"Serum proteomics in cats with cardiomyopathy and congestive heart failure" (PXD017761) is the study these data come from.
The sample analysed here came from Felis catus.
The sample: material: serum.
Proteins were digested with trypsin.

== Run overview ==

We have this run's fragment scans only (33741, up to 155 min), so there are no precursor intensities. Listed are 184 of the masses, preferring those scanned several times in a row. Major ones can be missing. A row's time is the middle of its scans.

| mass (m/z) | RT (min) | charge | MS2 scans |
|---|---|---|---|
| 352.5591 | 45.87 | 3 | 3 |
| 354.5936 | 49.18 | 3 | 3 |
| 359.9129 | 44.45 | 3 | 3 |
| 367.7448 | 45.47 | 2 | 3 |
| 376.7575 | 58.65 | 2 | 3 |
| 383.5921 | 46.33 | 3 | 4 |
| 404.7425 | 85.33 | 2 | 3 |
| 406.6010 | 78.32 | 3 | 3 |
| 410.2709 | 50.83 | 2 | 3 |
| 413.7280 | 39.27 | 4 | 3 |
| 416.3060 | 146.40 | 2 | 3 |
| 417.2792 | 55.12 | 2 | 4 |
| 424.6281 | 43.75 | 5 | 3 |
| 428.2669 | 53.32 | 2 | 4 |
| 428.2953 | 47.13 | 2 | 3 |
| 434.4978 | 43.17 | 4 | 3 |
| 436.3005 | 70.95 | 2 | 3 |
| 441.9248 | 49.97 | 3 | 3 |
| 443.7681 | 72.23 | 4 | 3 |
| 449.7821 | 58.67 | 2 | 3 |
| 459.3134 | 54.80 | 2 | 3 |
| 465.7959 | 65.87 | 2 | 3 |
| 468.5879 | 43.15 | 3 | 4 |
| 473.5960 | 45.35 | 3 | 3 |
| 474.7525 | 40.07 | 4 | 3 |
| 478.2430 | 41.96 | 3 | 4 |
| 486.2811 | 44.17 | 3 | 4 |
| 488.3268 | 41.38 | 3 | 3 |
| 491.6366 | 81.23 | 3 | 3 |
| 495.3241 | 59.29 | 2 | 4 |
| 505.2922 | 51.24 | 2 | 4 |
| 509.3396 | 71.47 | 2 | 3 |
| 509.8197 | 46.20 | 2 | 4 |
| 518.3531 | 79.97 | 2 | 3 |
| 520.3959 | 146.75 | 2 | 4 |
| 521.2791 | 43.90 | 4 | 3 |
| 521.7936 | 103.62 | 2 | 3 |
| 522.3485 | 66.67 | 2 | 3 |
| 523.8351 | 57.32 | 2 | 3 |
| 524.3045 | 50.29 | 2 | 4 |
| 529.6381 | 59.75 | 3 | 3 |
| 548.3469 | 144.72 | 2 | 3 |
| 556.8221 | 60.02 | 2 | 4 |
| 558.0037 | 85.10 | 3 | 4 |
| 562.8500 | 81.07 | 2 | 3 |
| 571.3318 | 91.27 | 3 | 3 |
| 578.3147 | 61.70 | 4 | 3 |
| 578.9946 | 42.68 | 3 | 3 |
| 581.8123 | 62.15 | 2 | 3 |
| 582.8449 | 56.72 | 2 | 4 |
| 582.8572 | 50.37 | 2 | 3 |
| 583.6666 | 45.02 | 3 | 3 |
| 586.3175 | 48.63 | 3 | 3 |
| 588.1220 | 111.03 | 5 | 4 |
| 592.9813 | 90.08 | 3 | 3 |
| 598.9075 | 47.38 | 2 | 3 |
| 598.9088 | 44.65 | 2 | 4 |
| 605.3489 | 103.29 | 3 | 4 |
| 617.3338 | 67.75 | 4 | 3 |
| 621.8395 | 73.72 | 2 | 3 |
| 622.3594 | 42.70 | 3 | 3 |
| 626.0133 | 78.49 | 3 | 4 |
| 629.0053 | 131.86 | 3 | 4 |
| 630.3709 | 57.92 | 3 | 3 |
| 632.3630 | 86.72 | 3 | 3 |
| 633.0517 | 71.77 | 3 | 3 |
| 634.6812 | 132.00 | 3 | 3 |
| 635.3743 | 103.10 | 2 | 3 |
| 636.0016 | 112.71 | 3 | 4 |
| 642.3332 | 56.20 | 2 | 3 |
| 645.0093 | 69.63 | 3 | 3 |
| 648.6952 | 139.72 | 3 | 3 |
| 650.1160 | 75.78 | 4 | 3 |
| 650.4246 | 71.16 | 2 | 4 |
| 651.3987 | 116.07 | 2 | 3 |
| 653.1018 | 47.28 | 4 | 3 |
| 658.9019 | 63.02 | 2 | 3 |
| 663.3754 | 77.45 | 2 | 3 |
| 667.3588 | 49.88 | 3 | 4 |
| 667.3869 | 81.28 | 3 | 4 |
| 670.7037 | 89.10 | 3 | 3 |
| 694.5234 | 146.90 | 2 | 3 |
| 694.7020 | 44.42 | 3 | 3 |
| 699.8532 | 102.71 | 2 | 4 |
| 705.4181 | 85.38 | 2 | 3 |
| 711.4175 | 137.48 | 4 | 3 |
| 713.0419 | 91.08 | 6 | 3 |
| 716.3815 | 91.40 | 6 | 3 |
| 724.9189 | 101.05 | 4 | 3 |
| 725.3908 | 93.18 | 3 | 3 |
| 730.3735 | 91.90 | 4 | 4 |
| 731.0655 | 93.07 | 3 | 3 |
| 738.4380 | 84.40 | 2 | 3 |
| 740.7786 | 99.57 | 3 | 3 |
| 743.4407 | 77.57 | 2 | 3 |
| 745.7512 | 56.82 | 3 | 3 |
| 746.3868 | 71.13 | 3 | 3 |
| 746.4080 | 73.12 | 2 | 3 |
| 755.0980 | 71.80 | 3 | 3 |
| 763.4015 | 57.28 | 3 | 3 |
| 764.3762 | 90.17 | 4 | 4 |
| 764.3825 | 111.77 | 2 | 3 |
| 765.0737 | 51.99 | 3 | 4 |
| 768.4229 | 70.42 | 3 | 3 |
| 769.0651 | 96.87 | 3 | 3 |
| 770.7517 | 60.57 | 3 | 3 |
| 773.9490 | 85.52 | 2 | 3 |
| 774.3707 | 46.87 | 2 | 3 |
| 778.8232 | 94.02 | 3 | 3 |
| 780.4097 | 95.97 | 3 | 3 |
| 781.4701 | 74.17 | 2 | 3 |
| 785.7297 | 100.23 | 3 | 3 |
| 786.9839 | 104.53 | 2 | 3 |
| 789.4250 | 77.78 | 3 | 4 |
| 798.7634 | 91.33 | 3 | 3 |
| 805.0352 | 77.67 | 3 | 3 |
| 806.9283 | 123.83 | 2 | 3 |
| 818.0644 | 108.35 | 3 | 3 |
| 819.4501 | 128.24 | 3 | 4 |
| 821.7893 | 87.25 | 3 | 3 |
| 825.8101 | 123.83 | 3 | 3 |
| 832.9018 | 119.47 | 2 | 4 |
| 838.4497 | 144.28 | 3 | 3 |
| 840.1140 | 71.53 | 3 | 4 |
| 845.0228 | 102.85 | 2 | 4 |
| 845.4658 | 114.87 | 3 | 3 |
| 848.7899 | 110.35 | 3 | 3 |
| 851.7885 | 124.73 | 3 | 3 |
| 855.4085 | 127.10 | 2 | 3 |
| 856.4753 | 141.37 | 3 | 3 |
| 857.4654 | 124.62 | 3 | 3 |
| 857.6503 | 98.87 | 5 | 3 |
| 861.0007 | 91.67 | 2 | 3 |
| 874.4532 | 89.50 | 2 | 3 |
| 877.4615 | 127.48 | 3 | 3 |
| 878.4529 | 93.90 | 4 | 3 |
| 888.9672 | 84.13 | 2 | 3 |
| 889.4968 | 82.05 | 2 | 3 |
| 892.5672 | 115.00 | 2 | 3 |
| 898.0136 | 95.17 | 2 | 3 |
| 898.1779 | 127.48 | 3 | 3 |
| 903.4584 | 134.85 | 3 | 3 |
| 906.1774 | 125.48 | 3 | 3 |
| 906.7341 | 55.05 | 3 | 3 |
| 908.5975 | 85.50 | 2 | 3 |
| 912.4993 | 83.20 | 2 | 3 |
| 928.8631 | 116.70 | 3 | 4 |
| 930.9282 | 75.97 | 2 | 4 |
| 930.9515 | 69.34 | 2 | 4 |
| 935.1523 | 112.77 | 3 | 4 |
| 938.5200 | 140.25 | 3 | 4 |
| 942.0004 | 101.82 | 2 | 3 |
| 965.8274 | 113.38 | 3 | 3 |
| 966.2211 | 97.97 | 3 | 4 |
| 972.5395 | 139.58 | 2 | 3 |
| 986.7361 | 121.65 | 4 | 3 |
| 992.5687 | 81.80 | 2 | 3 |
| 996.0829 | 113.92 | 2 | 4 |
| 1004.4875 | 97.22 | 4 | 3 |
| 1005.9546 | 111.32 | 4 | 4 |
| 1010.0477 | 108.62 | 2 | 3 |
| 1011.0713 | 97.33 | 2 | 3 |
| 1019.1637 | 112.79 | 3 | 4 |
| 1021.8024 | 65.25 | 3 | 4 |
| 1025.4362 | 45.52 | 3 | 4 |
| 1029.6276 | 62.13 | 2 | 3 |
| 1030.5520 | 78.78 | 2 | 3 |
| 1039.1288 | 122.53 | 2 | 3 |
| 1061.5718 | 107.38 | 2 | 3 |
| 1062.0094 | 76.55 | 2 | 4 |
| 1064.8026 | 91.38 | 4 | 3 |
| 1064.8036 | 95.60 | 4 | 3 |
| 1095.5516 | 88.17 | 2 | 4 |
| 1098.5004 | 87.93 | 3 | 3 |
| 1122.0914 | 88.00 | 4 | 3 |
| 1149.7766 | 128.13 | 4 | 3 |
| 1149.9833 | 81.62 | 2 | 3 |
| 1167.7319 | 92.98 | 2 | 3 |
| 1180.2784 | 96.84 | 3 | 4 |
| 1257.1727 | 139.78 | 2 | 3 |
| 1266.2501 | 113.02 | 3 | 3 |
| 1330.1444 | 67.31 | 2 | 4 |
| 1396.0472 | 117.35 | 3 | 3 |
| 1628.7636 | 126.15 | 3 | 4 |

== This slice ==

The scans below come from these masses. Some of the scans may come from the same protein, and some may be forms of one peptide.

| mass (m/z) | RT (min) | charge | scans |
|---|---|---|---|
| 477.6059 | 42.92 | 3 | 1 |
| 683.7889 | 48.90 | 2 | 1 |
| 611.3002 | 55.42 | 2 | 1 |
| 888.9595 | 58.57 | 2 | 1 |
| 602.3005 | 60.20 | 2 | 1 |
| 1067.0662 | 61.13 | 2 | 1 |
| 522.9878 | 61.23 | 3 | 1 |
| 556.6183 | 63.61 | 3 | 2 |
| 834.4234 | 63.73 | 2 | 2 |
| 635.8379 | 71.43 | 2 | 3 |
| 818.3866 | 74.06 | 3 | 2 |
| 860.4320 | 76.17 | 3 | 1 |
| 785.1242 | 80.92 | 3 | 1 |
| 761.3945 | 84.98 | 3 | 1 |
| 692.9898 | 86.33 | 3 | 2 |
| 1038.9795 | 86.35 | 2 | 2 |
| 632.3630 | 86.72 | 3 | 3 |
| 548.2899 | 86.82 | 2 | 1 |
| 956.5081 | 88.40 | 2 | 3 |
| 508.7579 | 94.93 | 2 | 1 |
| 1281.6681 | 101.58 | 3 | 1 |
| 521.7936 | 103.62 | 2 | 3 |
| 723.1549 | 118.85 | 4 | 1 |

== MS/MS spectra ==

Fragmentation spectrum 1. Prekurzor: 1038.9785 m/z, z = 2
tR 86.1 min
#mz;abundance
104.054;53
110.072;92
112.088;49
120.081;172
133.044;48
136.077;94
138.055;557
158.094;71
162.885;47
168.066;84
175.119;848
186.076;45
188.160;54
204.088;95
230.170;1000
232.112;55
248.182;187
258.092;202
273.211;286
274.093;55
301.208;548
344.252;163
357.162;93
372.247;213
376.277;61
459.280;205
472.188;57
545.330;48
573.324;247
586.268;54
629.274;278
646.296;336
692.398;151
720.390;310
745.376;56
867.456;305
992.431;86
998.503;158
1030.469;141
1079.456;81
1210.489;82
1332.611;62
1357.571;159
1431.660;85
Fragment assignments: y1 at 175.119, y5 at 646.296, y6 at 745.376, y8 at 992.431, y9 at 1079.456, y10 at 1210.489, y11 at 1357.571, b1 at 301.208, b2 at 372.247, b3 at 459.280, b4 at 573.324, b5 at 720.390, b6 at 867.456, b7 at 998.503, b10 at 1332.611, b11 at 1431.660, y1-NH3 at 158.094, y5-NH3 at 629.274, a1 at 273.211, a2 at 344.252, a5 at 692.398, prec-NH3++ at 1030.469, int(PC(cam)) at 258.092, int(C(cam)VP) at 357.162, int(PC(cam)VD) at 472.188, imm M at 104.054, imm R-NH3 at 112.088, imm F at 120.081, imm C(cam) at 133.044, whole tag at 230.170
Matches:
1) (tmt)-AASNFFMSSC(cam)VPC(cam)VDR, probability 99%

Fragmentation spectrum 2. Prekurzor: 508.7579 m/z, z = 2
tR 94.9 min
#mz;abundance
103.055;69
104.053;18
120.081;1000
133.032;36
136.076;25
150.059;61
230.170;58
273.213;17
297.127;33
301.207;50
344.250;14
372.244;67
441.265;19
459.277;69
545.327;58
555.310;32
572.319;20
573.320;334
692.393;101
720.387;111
Against scan 1, this peptide measures about 1060.44 Da lighter. The peaks in common include scan 1's b1, b2, b3, b4 and b5. Moved by the same mass: scan 1's y11 to 297.127 (y2 here).
Fragment assignments: y1 at 150.059, y2 at 297.127, b1 at 301.207, b2 at 372.244, b3 at 459.277, b4 at 573.320, b5 at 720.387, b3-H2O at 441.265, b4-H2O at 555.310, a1 at 273.213, a2 at 344.250, a4 at 545.327, a5 at 692.393, imm M at 104.053, imm F at 120.081, whole tag at 230.170
Matches:
1) (tmt)-AASNFFM, probability 99%

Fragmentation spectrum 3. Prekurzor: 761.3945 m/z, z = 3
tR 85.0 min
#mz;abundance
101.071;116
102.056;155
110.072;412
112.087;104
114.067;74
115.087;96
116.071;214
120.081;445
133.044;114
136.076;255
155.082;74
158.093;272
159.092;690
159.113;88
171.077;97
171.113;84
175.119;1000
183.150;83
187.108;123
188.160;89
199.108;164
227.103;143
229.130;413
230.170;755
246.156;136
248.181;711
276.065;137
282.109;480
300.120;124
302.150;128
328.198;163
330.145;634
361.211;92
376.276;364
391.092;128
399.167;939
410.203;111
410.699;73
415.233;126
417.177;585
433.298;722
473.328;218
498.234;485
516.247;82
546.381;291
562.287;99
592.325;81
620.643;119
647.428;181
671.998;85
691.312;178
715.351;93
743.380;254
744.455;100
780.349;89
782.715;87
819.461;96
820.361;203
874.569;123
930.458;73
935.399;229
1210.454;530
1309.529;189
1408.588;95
Fragment assignments: y1 at 376.276, y2 at 433.298, y3 at 546.381, y4 at 647.428, b1 at 361.211, b3 at 562.287, b6 at 935.399, b8 at 1210.454, b9 at 1309.529, b10 at 1408.588, int(DC(cam)D) at 391.092, imm E at 102.056, imm C(cam) at 133.044, whole tag at 230.170
Matches:
1) (tmt)-MSNEEDC(cam)DVVINTLGK(tmt), probability 90%

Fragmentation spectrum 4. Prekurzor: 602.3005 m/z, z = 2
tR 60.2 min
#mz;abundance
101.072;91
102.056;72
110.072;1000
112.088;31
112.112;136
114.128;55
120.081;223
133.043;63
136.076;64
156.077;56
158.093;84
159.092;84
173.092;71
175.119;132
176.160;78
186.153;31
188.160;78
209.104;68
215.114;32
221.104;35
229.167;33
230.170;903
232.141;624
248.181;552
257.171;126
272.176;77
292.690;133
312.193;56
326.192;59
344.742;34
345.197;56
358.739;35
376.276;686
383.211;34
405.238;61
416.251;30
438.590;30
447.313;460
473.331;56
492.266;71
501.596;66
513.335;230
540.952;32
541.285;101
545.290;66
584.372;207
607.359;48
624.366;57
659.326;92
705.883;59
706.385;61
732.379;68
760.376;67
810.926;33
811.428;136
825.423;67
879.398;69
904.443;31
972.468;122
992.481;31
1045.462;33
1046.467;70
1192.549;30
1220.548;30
Fragment assignments: y1 at 175.119, y2 at 232.141, b1 at 416.251, b2 at 545.290, b3 at 659.326, b4 at 760.376, b6 at 972.468, y1-NH3 at 158.093, y2-NH3 at 215.114, imm E at 102.056, imm R-NH3 at 112.088, imm W at 159.092, whole tag at 230.170
Matches:
1) (tmt)-WENTPN(deam)GR, probability 99%

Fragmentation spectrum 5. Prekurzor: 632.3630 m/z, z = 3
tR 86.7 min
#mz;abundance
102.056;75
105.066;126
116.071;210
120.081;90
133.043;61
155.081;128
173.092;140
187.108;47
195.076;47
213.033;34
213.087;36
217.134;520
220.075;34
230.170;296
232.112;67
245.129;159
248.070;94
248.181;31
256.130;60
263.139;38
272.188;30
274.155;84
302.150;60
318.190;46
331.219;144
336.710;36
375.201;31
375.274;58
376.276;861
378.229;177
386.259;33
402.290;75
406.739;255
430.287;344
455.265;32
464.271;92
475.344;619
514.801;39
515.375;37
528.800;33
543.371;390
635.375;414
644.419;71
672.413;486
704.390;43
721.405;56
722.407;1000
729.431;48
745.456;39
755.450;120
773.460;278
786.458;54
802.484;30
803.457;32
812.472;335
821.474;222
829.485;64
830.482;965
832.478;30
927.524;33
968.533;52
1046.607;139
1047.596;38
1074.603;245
Fragment assignments: y1 at 376.276, y2 at 475.344, y3 at 635.375, y3++ at 318.190, y4 at 722.407, y5 at 821.474, b1 at 331.219, b2 at 430.287, b3 at 543.371, b4 at 672.413, b5 at 773.460, b6 at 830.482, b8 at 1074.603, y4-H2O at 704.390, b5-H2O at 755.450, b6-H2O at 812.472, a2 at 402.290, a3 at 515.375, a4 at 644.419, a6 at 802.484, a8 at 1046.607, int(GP) at 155.081, int(VS) at 187.108, int(PF-CO) at 217.134, int(SC(cam)-CO) at 220.075, int(PF) at 245.129, int(SC(cam)) at 248.070, int(TGP) at 256.130, int(GPF) at 302.150, imm E at 102.056, imm F at 120.081, imm C(cam) at 133.043, whole tag at 230.170
Matches:
1) (tmt)-TVLETGPFVSC(cam)VK(tmt), probability 99%

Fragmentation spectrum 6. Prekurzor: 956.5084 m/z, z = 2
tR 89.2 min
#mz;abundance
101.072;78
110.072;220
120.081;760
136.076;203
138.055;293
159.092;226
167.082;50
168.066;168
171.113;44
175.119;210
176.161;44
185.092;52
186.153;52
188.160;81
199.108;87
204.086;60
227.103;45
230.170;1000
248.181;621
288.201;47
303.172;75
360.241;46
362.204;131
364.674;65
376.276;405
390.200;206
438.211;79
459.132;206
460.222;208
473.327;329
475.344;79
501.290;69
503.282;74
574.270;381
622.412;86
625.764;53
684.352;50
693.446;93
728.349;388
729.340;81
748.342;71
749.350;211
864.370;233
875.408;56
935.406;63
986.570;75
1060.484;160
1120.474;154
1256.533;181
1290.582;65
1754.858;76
Fragment assignments: y1 at 376.276, y2 at 475.344, y3 at 622.412, y4 at 693.446, b1 at 390.200, b2 at 503.282, b4 at 749.350, b5 at 864.370, b6 at 935.406, b8 at 1120.474, b10 at 1290.582, a1 at 362.204, imm Q at 101.072, imm F at 120.081, whole tag at 230.170
Matches:
1) (tmt)-C(cam)LMDDAGQVAFVK(tmt), probability 99%

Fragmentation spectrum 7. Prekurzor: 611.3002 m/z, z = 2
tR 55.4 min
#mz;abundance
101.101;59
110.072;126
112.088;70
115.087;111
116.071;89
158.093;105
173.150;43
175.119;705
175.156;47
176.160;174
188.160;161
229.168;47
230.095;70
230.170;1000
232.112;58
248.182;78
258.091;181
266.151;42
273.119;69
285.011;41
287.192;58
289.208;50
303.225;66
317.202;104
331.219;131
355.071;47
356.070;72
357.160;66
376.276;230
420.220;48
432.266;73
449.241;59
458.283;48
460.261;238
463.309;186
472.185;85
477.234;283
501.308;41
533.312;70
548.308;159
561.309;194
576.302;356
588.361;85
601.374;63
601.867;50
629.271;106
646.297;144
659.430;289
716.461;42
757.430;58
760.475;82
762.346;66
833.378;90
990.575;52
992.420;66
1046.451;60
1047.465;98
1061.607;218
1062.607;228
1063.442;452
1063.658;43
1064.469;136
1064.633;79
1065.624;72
Relative to scan 1, this peptide measures about 855.36 Da lighter. Recurring here: that scan's y1 and y5. Moved by the same mass: scan 1's b11 to 576.302 (b3 here).
Fragment assignments: y1 at 175.119, y5 at 646.297, b1 at 317.202, b2 at 477.234, b3 at 576.302, b5 at 833.378, y1-NH3 at 158.093, y2-NH3 at 273.119, y5-NH3 at 629.271, a1 at 289.208, a2 at 449.241, a3 at 548.308, int(C(cam)VP) at 357.160, int(PC(cam)VD) at 472.185, imm R-NH3 at 112.088, whole tag at 230.170
Matches:
1) (tmt)-SC(cam)VPC(cam)VDR, probability 95%

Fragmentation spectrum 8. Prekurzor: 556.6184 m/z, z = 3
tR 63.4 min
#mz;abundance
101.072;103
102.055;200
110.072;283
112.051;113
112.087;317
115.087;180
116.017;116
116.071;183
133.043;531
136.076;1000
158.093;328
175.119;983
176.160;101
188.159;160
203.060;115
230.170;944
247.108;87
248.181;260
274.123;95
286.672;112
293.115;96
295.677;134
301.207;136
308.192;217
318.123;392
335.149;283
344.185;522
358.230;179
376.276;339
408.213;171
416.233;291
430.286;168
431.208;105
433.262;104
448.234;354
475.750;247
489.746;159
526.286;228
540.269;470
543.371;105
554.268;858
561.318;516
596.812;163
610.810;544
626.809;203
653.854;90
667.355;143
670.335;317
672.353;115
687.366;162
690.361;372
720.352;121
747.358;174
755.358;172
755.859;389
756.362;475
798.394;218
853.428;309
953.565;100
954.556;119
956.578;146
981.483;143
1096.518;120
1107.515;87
Fragment assignments: y1 at 175.119, y2 at 335.149, y3 at 448.234, y4 at 561.318, y5 at 690.361, y6 at 853.428, y7 at 981.483, y8 at 1096.518, y9++ at 626.809, b1 at 301.207, b2 at 416.233, b3++ at 286.672, b4 at 687.366, b4++ at 344.185, b5++ at 408.213, b6++ at 489.746, b7 at 1107.515, b7++ at 554.268, b8++ at 610.810, b9++ at 667.355, y1-NH3 at 158.093, y2-NH3 at 318.123, y3-NH3 at 431.208, y5-H2O at 672.353, b4-NH3 at 670.335, b5-NH3 at 798.394, int(LC(cam)) at 274.123, int(YE) at 293.115, imm Q at 101.072, imm E at 102.055, imm R-NH3 at 112.087, imm C(cam) at 133.043, imm Y at 136.076, whole tag at 230.170
Matches:
1) (tmt)-ADRDQYELLC(cam)R, probability 99%

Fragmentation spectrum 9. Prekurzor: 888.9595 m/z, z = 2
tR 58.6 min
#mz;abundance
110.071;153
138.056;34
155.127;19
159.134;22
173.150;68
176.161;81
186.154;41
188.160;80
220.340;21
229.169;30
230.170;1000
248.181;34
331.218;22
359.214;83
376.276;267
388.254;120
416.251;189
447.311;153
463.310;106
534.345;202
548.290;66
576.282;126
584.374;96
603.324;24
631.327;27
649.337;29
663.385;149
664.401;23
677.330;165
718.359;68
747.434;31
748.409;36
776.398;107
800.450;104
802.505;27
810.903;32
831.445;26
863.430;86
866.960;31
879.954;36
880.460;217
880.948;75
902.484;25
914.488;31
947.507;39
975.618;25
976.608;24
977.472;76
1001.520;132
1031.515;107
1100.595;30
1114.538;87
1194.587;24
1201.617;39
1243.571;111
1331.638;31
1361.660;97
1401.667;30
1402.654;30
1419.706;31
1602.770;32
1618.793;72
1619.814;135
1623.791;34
Fragment assignments: y1 at 376.276, y2 at 463.310, y3 at 534.345, y4 at 663.385, y5 at 800.450, y6 at 914.488, y7 at 1001.520, y8 at 1100.595, y10 at 1361.660, b1 at 416.251, b2 at 576.282, b3 at 677.330, b4 at 776.398, b5 at 863.430, b6 at 977.472, b7 at 1114.538, b8 at 1243.571, b10 at 1401.667, a1 at 388.254, a2 at 548.290, a3 at 649.337, prec-H2O++ at 879.954, prec-NH3++ at 880.460, imm H at 110.071, whole tag at 230.170
Matches:
1) (tmt)-WC(cam)TVSNHEASK(tmt), probability 99%
Another precursor seems to contribute: (tmt)-ESGGASLAEYHAK(tmt) (2+, m/z 889.48): y2 at 447.311, y3 at 584.374, b5 at 631.327, b6 at 718.359, y4 at 747.434, b7 at 831.445, b8 at 902.484, b10 at 1194.587, b11 at 1331.638

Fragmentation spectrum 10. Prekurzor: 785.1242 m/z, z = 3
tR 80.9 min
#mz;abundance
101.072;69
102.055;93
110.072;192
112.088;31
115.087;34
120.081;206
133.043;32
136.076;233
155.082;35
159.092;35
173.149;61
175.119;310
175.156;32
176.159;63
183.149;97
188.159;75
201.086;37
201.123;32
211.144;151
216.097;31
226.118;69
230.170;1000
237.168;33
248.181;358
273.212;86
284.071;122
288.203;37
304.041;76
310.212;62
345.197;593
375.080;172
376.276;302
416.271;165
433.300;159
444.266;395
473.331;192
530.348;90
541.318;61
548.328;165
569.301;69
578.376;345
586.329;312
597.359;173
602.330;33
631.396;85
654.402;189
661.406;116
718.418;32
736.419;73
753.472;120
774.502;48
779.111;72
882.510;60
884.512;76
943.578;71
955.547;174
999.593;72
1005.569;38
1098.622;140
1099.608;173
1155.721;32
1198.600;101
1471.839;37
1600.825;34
Fragment assignments: y1 at 175.119, y2 at 288.203, y6 at 586.329, y7 at 943.578, y9 at 1155.721, y9++ at 578.376, y13 at 1471.839, y13++ at 736.419, y17++ at 955.547, b1 at 345.197, b2 at 444.266, b3 at 541.318, b4 at 654.402, b5 at 753.472, b6 at 882.510, b10 at 1198.600, b13++ at 884.512, y6-NH3 at 569.301, a2 at 416.271, prec-H2O+++ at 779.111, int(VPL) at 310.212, imm E at 102.055, imm R-NH3 at 112.088, whole tag at 230.170
Matches:
1) (tmt)-DVPLVESGGDLVK(tmt)PGGSLR, probability 99%

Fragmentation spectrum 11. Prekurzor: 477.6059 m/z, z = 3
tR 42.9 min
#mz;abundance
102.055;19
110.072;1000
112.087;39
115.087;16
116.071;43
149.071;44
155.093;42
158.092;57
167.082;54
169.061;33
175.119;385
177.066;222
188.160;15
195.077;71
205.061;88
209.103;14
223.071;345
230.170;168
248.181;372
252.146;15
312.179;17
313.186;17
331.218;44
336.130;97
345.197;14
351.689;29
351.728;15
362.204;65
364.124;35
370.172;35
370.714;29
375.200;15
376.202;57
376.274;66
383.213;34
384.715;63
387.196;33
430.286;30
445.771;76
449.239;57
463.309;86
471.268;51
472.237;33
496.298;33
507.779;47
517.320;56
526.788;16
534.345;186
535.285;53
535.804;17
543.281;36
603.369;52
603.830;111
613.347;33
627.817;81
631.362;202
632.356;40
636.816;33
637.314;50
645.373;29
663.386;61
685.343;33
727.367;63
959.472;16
Against scan 9, the neutral mass is about 346.11 Da lighter. Recurring here: scan 9's y1, y2, y3 and y4. Moved by the same mass: that scan's b3 to 331.218 (b1 here), b4 to 430.286 (b2 here), b5 to 517.320 (b3 here), b6 to 631.362 (b4 here).
Fragment assignments: y1 at 376.274, y2 at 463.309, y3 at 534.345, y4 at 663.386, b1 at 331.218, b2 at 430.286, b3 at 517.320, b4 at 631.362, b5++ at 384.715, b6++ at 449.239, y4-H2O at 645.373, b4-H2O at 613.347, b5-NH3++ at 376.202, a4 at 603.369, imm E at 102.055, imm H at 110.072, whole tag at 230.170
Matches:
1) (tmt)-TVSNHEASK(tmt), probability 99%

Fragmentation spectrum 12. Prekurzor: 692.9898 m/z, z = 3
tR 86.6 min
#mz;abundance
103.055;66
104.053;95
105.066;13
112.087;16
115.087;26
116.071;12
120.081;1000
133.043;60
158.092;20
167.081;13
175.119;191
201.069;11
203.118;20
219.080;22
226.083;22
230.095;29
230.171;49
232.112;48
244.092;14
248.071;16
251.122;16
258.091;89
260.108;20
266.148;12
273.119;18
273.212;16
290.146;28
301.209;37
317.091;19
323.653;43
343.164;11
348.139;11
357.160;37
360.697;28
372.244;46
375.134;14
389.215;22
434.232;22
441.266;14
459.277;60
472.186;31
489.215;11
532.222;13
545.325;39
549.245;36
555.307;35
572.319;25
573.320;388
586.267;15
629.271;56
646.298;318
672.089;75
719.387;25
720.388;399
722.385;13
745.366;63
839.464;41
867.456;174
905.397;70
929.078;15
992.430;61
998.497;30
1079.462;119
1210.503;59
Same neutral mass as scan 1, at another charge and at about the same time. The peaks in common include that scan's b6, b7, y1, y5, y6, y8, y9 and y10.
Fragment assignments: y1 at 175.119, y2 at 290.146, y3 at 389.215, y4 at 549.245, y5 at 646.298, y5++ at 323.653, y6 at 745.366, y7 at 905.397, y8 at 992.430, y9 at 1079.462, y10 at 1210.503, b1 at 301.209, b2 at 372.244, b3 at 459.277, b4 at 573.320, b5 at 720.388, b6 at 867.456, b7 at 998.497, y1-NH3 at 158.092, y2-NH3 at 273.119, y4-NH3 at 532.222, y5-NH3 at 629.271, b3-H2O at 441.266, b4-H2O at 555.307, a1 at 273.212, a4 at 545.325, a6 at 839.464, int(MS-H2O) at 201.069, int(MS) at 219.080, int(PC(cam)-CO) at 230.095, int(C(cam)V-CO) at 232.112, int(SC(cam)) at 248.071, int(PC(cam)) at 258.091, int(C(cam)V) at 260.108, int(C(cam)VP) at 357.160, int(C(cam)VD) at 375.134, int(PC(cam)VD) at 472.186, imm M at 104.053, imm R-NH3 at 112.087, imm F at 120.081, imm C(cam) at 133.043, whole tag at 230.171
Matches:
1) (tmt)-AASNFFMSSC(cam)VPC(cam)VDR, probability 99%

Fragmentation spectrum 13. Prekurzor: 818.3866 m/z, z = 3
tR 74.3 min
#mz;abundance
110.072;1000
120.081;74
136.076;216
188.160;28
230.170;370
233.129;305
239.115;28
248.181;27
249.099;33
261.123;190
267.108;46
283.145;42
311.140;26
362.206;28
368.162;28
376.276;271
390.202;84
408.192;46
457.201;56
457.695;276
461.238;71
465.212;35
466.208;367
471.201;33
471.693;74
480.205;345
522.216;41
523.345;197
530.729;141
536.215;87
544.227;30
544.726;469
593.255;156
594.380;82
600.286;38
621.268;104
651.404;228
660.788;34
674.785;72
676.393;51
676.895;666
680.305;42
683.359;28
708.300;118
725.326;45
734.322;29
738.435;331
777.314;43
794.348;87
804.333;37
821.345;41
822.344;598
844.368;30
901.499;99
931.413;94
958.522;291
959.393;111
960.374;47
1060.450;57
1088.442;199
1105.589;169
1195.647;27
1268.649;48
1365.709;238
Fragment assignments: y1 at 376.276, y2 at 523.345, y3 at 594.380, y4 at 651.404, y5 at 738.435, y6 at 901.499, y7 at 958.522, y8 at 1105.589, y9 at 1268.649, y10 at 1365.709, y10++ at 683.359, b1 at 390.202, b2 at 461.238, b3 at 621.268, b4 at 708.300, b5 at 822.344, b6++ at 480.205, b7 at 1088.442, b7++ at 544.726, b8++ at 593.255, b9++ at 674.785, b5-H2O at 804.333, b6-H2O++ at 471.201, b6-NH3++ at 471.693, b7-NH3++ at 536.215, a1 at 362.206, a4 at 680.305, a5 at 794.348, a7 at 1060.450, int(PY-CO) at 233.129, int(HE-CO) at 239.115, int(HE-H2O) at 249.099, int(PY) at 261.123, int(HE) at 267.108, int(YF-CO) at 283.145, int(YF) at 311.140, int(YFG) at 368.162, int(PYF) at 408.192, int(PYFG) at 465.212, imm H at 110.072, imm F at 120.081, imm Y at 136.076, whole tag at 230.170
Matches:
1) (tmt)-C(cam)AC(cam)SNHEPYFGYSGAFK(tmt), probability 99%

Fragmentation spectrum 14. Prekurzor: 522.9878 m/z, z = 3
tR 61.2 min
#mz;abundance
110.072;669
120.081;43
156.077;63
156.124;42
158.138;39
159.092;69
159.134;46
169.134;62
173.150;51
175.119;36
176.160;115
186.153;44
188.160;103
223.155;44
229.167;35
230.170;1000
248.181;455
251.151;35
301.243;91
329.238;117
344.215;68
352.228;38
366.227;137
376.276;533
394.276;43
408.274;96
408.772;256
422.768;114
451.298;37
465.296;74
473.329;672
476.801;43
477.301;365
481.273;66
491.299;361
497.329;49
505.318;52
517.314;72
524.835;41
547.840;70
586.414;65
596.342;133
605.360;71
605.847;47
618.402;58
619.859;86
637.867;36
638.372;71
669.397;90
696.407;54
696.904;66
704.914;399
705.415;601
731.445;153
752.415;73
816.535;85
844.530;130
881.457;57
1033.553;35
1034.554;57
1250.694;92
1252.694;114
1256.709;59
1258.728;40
Fragment assignments: y1 at 376.276, y2 at 491.299, y3 at 638.372, y4 at 752.415, y5 at 881.457, y6++ at 619.859, b1 at 329.238, b3++ at 408.274, b4++ at 465.296, b6++ at 596.342, a1 at 301.243, prec-NH3+++ at 517.314, imm F at 120.081, whole tag at 230.170
Matches:
1) (tmt)-VK(tmt)ENFDK(tmt), probability 99%

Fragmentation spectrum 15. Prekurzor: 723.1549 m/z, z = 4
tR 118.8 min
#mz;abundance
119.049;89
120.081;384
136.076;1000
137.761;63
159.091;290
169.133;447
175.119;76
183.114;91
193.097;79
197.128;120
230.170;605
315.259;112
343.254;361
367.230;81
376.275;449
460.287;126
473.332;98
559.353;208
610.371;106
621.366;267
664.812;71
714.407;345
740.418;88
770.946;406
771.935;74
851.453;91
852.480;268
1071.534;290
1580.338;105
Fragment assignments: y1 at 175.119, y4 at 460.287, y5 at 559.353, y7 at 851.453, y9 at 1071.534, b1 at 343.254, b7++ at 621.366, b8++ at 714.407, b9++ at 770.946, b10++ at 852.480, a1 at 315.259, imm Y at 136.076, imm W at 159.091, whole tag at 230.170
Matches:
1) (tmt)-IPPK(tmt)MDTWLYLGYEYVTALR selected as M+2, probability 99%

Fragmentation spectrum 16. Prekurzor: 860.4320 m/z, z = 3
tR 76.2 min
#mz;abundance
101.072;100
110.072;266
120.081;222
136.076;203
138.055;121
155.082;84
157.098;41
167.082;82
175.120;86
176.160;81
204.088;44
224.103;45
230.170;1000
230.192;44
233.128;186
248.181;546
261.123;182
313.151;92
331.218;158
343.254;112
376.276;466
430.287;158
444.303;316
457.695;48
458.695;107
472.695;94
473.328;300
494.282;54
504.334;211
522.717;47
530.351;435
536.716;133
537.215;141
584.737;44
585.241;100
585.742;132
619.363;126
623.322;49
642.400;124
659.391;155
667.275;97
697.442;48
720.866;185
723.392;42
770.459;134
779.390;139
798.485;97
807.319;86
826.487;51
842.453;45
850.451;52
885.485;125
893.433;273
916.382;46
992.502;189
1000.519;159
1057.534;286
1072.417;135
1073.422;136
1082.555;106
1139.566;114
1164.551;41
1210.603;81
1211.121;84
Fragment assignments: y1 at 376.276, y2 at 504.334, y3 at 619.363, y4 at 779.390, y5 at 893.433, y6 at 992.502, y7 at 1139.566, y8 at 1210.603, b1 at 331.218, b2 at 444.303, b4 at 642.400, b5 at 770.459, b6 at 885.485, b7 at 1000.519, b8 at 1057.534, int(PSQ) at 313.151, imm Q at 101.072, imm F at 120.081, whole tag at 230.170
Matches:
1) (tmt)-TLPTQDDGPSQAFVNC(cam)DQK(tmt), probability 99%

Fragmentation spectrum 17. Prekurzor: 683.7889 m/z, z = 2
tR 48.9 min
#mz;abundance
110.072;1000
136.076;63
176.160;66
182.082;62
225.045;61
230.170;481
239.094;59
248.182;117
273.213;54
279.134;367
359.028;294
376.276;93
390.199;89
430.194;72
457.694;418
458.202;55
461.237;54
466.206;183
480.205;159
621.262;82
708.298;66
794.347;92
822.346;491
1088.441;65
Relative to scan 13, the neutral mass is about 1086.57 Da lighter. The peaks in common include that scan's b1, b2, b3, b4, b5, b6++ and b7. Moved by the same mass: that scan's y10 to 279.134 (y2 here).
Fragment assignments: y1 at 182.082, y2 at 279.134, b1 at 390.199, b2 at 461.237, b3 at 621.262, b4 at 708.298, b5 at 822.346, b6++ at 480.205, b7 at 1088.441, a5 at 794.347, imm H at 110.072, imm Y at 136.076, whole tag at 230.170
Matches:
1) (tmt)-C(cam)AC(cam)SNHEPY, probability 99%

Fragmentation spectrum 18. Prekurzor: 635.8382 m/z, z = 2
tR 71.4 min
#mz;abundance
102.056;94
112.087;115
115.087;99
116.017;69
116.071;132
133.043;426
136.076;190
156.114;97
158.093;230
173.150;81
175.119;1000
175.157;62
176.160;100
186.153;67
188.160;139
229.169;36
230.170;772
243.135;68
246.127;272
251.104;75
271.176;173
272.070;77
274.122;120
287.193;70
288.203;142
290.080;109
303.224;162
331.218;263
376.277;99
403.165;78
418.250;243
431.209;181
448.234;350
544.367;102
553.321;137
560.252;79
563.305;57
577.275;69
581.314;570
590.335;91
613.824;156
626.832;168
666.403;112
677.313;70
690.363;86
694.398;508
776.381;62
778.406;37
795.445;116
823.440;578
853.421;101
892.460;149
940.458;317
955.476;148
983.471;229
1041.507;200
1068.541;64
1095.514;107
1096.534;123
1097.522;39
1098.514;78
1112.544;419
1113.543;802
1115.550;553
Fragment assignments: y1 at 175.119, y2 at 288.203, y3 at 448.234, y4 at 577.275, y5 at 690.363, y6 at 853.421, y7 at 940.458, b1 at 331.218, b2 at 418.250, b3 at 581.314, b4 at 694.398, b5 at 823.440, b6 at 983.471, y1-NH3 at 158.093, y2-NH3 at 271.176, y3-NH3 at 431.209, y4-NH3 at 560.252, b3-H2O at 563.305, a1 at 303.224, a3 at 553.321, a4 at 666.403, a5 at 795.445, a6 at 955.476, prec-H2O++ at 626.832, int(LE) at 243.135, int(C(cam)I-CO) at 246.127, int(SY) at 251.104, int(EC(cam)-H2O) at 272.070, int(C(cam)I) at 274.122, int(EC(cam)) at 290.080, int(LEC(cam)) at 403.165, imm E at 102.056, imm R-NH3 at 112.087, imm C(cam) at 133.043, imm Y at 136.076, whole tag at 230.170
Matches:
1) (tmt)-TSYLEC(cam)IR, probability 99%

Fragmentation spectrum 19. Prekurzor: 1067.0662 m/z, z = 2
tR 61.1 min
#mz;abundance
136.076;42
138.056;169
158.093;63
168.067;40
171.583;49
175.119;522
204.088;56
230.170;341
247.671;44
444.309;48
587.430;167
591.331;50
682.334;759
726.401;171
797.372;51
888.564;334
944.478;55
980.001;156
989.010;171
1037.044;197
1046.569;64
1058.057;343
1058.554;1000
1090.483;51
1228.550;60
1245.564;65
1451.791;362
Fragment assignments: y1 at 175.119, y5 at 682.334, y6 at 797.372, y9 at 1245.564, b1 at 587.430, b4 at 888.564, b8 at 1451.791, b8++ at 726.401, b11++ at 944.478, b12++ at 980.001, y1-NH3 at 158.093, y9-NH3 at 1228.550, prec-H2O++ at 1058.057, prec-NH3++ at 1058.554, imm Y at 136.076, whole tag at 230.170
Matches:
1) (tmt)-K(tmt)SVDRYEDC(cam)YLAR, probability 98%

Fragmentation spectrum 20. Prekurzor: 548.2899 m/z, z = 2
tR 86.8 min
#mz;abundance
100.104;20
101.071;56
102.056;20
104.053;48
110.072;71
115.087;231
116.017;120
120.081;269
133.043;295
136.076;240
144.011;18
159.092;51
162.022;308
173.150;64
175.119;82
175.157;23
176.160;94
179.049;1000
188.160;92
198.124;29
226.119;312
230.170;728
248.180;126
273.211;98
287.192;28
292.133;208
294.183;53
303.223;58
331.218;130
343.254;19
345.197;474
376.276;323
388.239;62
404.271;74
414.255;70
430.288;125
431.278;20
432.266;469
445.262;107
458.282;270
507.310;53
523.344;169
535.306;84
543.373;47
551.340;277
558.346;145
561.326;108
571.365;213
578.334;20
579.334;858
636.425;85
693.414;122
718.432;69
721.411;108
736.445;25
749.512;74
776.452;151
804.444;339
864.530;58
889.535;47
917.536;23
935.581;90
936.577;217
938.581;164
Fragment assignments: y1 at 179.049, y2 at 292.133, b1 at 331.218, b2 at 432.266, b3 at 579.334, b5 at 804.444, b6 at 917.536, b2-H2O at 414.255, b3-H2O at 561.326, a1 at 303.223, a2 at 404.271, a3 at 551.340, a5 at 776.452, a6 at 889.535, imm Q at 101.071, imm F at 120.081, imm C(cam) at 133.043, whole tag at 230.170
Matches:
1) (tmt)-TTFPQLC(cam), probability 90%

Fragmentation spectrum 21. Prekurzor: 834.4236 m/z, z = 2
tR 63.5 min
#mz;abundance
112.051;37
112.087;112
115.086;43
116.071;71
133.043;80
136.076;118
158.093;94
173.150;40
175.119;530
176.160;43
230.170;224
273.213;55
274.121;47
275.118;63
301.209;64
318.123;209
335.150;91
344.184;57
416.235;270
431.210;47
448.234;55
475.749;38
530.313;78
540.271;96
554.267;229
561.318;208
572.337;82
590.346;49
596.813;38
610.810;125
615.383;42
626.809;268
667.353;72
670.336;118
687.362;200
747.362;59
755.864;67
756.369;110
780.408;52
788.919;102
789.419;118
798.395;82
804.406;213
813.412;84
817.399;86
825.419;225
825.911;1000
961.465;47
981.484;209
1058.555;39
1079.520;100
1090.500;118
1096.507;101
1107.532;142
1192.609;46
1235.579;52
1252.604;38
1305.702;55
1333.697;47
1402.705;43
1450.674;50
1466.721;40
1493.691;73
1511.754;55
Same neutral mass as scan 8, in a different charge state and at about the same time. Recurring here: scan 8's b9++, y1, y2, y3, y4, y7, y8 and y9++.
Fragment assignments: y1 at 175.119, y2 at 335.150, y3 at 448.234, y4 at 561.318, y7 at 981.484, y8 at 1096.507, y9 at 1252.604, y9++ at 626.809, b1 at 301.209, b2 at 416.235, b3 at 572.337, b4 at 687.362, b7 at 1107.532, b7++ at 554.267, b8++ at 610.810, b9 at 1333.697, b9++ at 667.353, b10++ at 747.362, y1-NH3 at 158.093, y2-NH3 at 318.123, y3-NH3 at 431.210, y9-NH3 at 1235.579, b4-NH3 at 670.336, b5-NH3 at 798.395, b6-NH3 at 961.465, b7-NH3 at 1090.500, a1 at 273.213, a9 at 1305.702, prec-H2O++ at 825.419, prec-NH3++ at 825.911, int(LC(cam)) at 274.121, imm R-NH3 at 112.087, imm C(cam) at 133.043, imm Y at 136.076, whole tag at 230.170
Matches:
1) (tmt)-ADRDQYELLC(cam)R, probability 99%

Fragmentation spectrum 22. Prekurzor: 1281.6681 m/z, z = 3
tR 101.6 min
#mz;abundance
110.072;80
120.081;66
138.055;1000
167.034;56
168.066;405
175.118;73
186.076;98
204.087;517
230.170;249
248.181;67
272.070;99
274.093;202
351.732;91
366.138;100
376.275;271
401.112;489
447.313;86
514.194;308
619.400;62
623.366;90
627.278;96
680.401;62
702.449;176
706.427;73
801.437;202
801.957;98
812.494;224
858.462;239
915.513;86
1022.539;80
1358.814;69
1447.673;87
Fragment assignments: y1 at 376.275, y2 at 447.313, y4 at 619.400, y5 at 706.427, y8 at 1022.539, b2 at 702.449, b2++ at 351.732, b7++ at 623.366, b8 at 1358.814, b10++ at 801.437, b11++ at 858.462, imm F at 120.081, whole tag at 230.170
Matches:
1) (tmt)-K(tmt)DPEGLFLQDNIVAEFSVDEN(deam)GQMSATAK(tmt) selected as M+1, probability 80%
2) (tmt)-K(tmt)DPEGLFLQDNIVAEFSVDENGQMSATAK(tmt) selected as M+2, probability 5%

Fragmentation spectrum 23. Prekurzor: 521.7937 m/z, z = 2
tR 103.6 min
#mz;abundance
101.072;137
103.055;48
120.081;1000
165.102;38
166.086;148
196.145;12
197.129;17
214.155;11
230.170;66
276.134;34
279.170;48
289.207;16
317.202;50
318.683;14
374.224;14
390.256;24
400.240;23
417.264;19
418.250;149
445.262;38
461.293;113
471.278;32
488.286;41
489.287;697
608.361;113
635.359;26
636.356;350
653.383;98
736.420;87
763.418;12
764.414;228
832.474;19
Fragment assignments: y1 at 166.086, y2 at 279.170, b1 at 317.202, b2 at 418.250, b3 at 489.287, b4 at 636.356, b5 at 764.414, b2-H2O at 400.240, b3-H2O at 471.278, a1 at 289.207, a2 at 390.256, a3 at 461.293, a4 at 608.361, a5 at 736.420, int(FQ) at 276.134, imm Q at 101.072, imm F at 120.081, whole tag at 230.170
Matches:
1) (tmt)-STAFQLF, probability 99%

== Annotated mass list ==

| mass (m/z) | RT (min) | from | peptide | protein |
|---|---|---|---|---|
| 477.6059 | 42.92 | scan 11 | (tmt)-TVSNHEASK(tmt) | Serotransferrin (A0ABI7XZV6) |
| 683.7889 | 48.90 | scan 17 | (tmt)-C(cam)AC(cam)SNHEPY | Serotransferrin (A0ABI7XZV6) |
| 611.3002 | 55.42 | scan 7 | (tmt)-SC(cam)VPC(cam)VDR | Serotransferrin (A0ABI7XZV6) |
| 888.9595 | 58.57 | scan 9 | (tmt)-WC(cam)TVSNHEASK(tmt) | Serotransferrin (A0ABI7XZV6) |
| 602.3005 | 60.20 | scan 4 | (tmt)-WENTPN(deam)GR | PIGR |
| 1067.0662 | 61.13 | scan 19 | (tmt)-K(tmt)SVDRYEDC(cam)YLAR | Serotransferrin (A0ABI7XZV6) |
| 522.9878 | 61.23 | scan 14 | (tmt)-VK(tmt)ENFDK(tmt) | RBP4 |
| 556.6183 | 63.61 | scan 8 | (tmt)-ADRDQYELLC(cam)R | Serotransferrin (A0ABI7XZV6) |
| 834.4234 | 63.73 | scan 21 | (tmt)-ADRDQYELLC(cam)R | Serotransferrin (A0ABI7XZV6) |
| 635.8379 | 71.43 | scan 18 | (tmt)-TSYLEC(cam)IR | Serotransferrin (A0ABI7XZV6) |
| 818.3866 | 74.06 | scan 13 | (tmt)-C(cam)AC(cam)SNHEPYFGYSGAFK(tmt) | Serotransferrin (A0ABI7XZV6) |
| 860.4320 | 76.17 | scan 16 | (tmt)-TLPTQDDGPSQAFVNC(cam)DQK(tmt) | PIGR |
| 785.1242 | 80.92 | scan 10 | (tmt)-DVPLVESGGDLVK(tmt)PGGSLR | IgH variable region (A0A291NGT3) |
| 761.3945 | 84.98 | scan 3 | (tmt)-MSNEEDC(cam)DVVINTLGK(tmt) | PIGR |
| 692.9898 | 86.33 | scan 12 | (tmt)-AASNFFMSSC(cam)VPC(cam)VDR | Serotransferrin (A0ABI7XZV6) |
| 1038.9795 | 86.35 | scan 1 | (tmt)-AASNFFMSSC(cam)VPC(cam)VDR | Serotransferrin (A0ABI7XZV6) |
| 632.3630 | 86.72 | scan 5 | (tmt)-TVLETGPFVSC(cam)VK(tmt) | Serotransferrin (A0ABI7XZV6) |
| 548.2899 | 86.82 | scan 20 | (tmt)-TTFPQLC(cam) | Serotransferrin (A0ABI7XZV6) |
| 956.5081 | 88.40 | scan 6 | (tmt)-C(cam)LMDDAGQVAFVK(tmt) | Serotransferrin (A0ABI7XZV6) |
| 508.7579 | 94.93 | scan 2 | (tmt)-AASNFFM | Serotransferrin (A0ABI7XZV6) |
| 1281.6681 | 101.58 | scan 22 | (tmt)-K(tmt)DPEGLFLQDNIVAEFSVDEN(deam)GQMSATAK(tmt) selected as M+1 (uncertain) | RBP4 |
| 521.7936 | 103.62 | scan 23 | (tmt)-STAFQLF | Serotransferrin (A0ABI7XZV6) |
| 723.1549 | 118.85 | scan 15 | (tmt)-IPPK(tmt)MDTWLYLGYEYVTALR selected as M+2 | Serotransferrin (A0ABI7XZV6) |

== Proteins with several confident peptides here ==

- Scans 1, 2, 5, 6, 7, 8, 9, 11, 12, 13, 15, 17, 18, 19, 20, 21 and 23: 15 peptides of Serotransferrin (TF, A0ABI7XZV6). These scans cover residues 28-38, 48-60, 62-69, 168-190, 201-230, 242-252, 257-269, 303-309 and 329-348 of its 708 residues.
- Scans 3, 4 and 16: 3 peptides of Polymeric immunoglobulin receptor (PIGR, A0ABI7W8F2). These scans cover residues 273-288, 386-393 and 504-522 of its 760 residues.
- Scans 14 and 22: 2 peptides of Retinol binding protein 4 (RBP4, M5AXY1). These scans cover residues 29-35 and 48-76 of its 201 residues.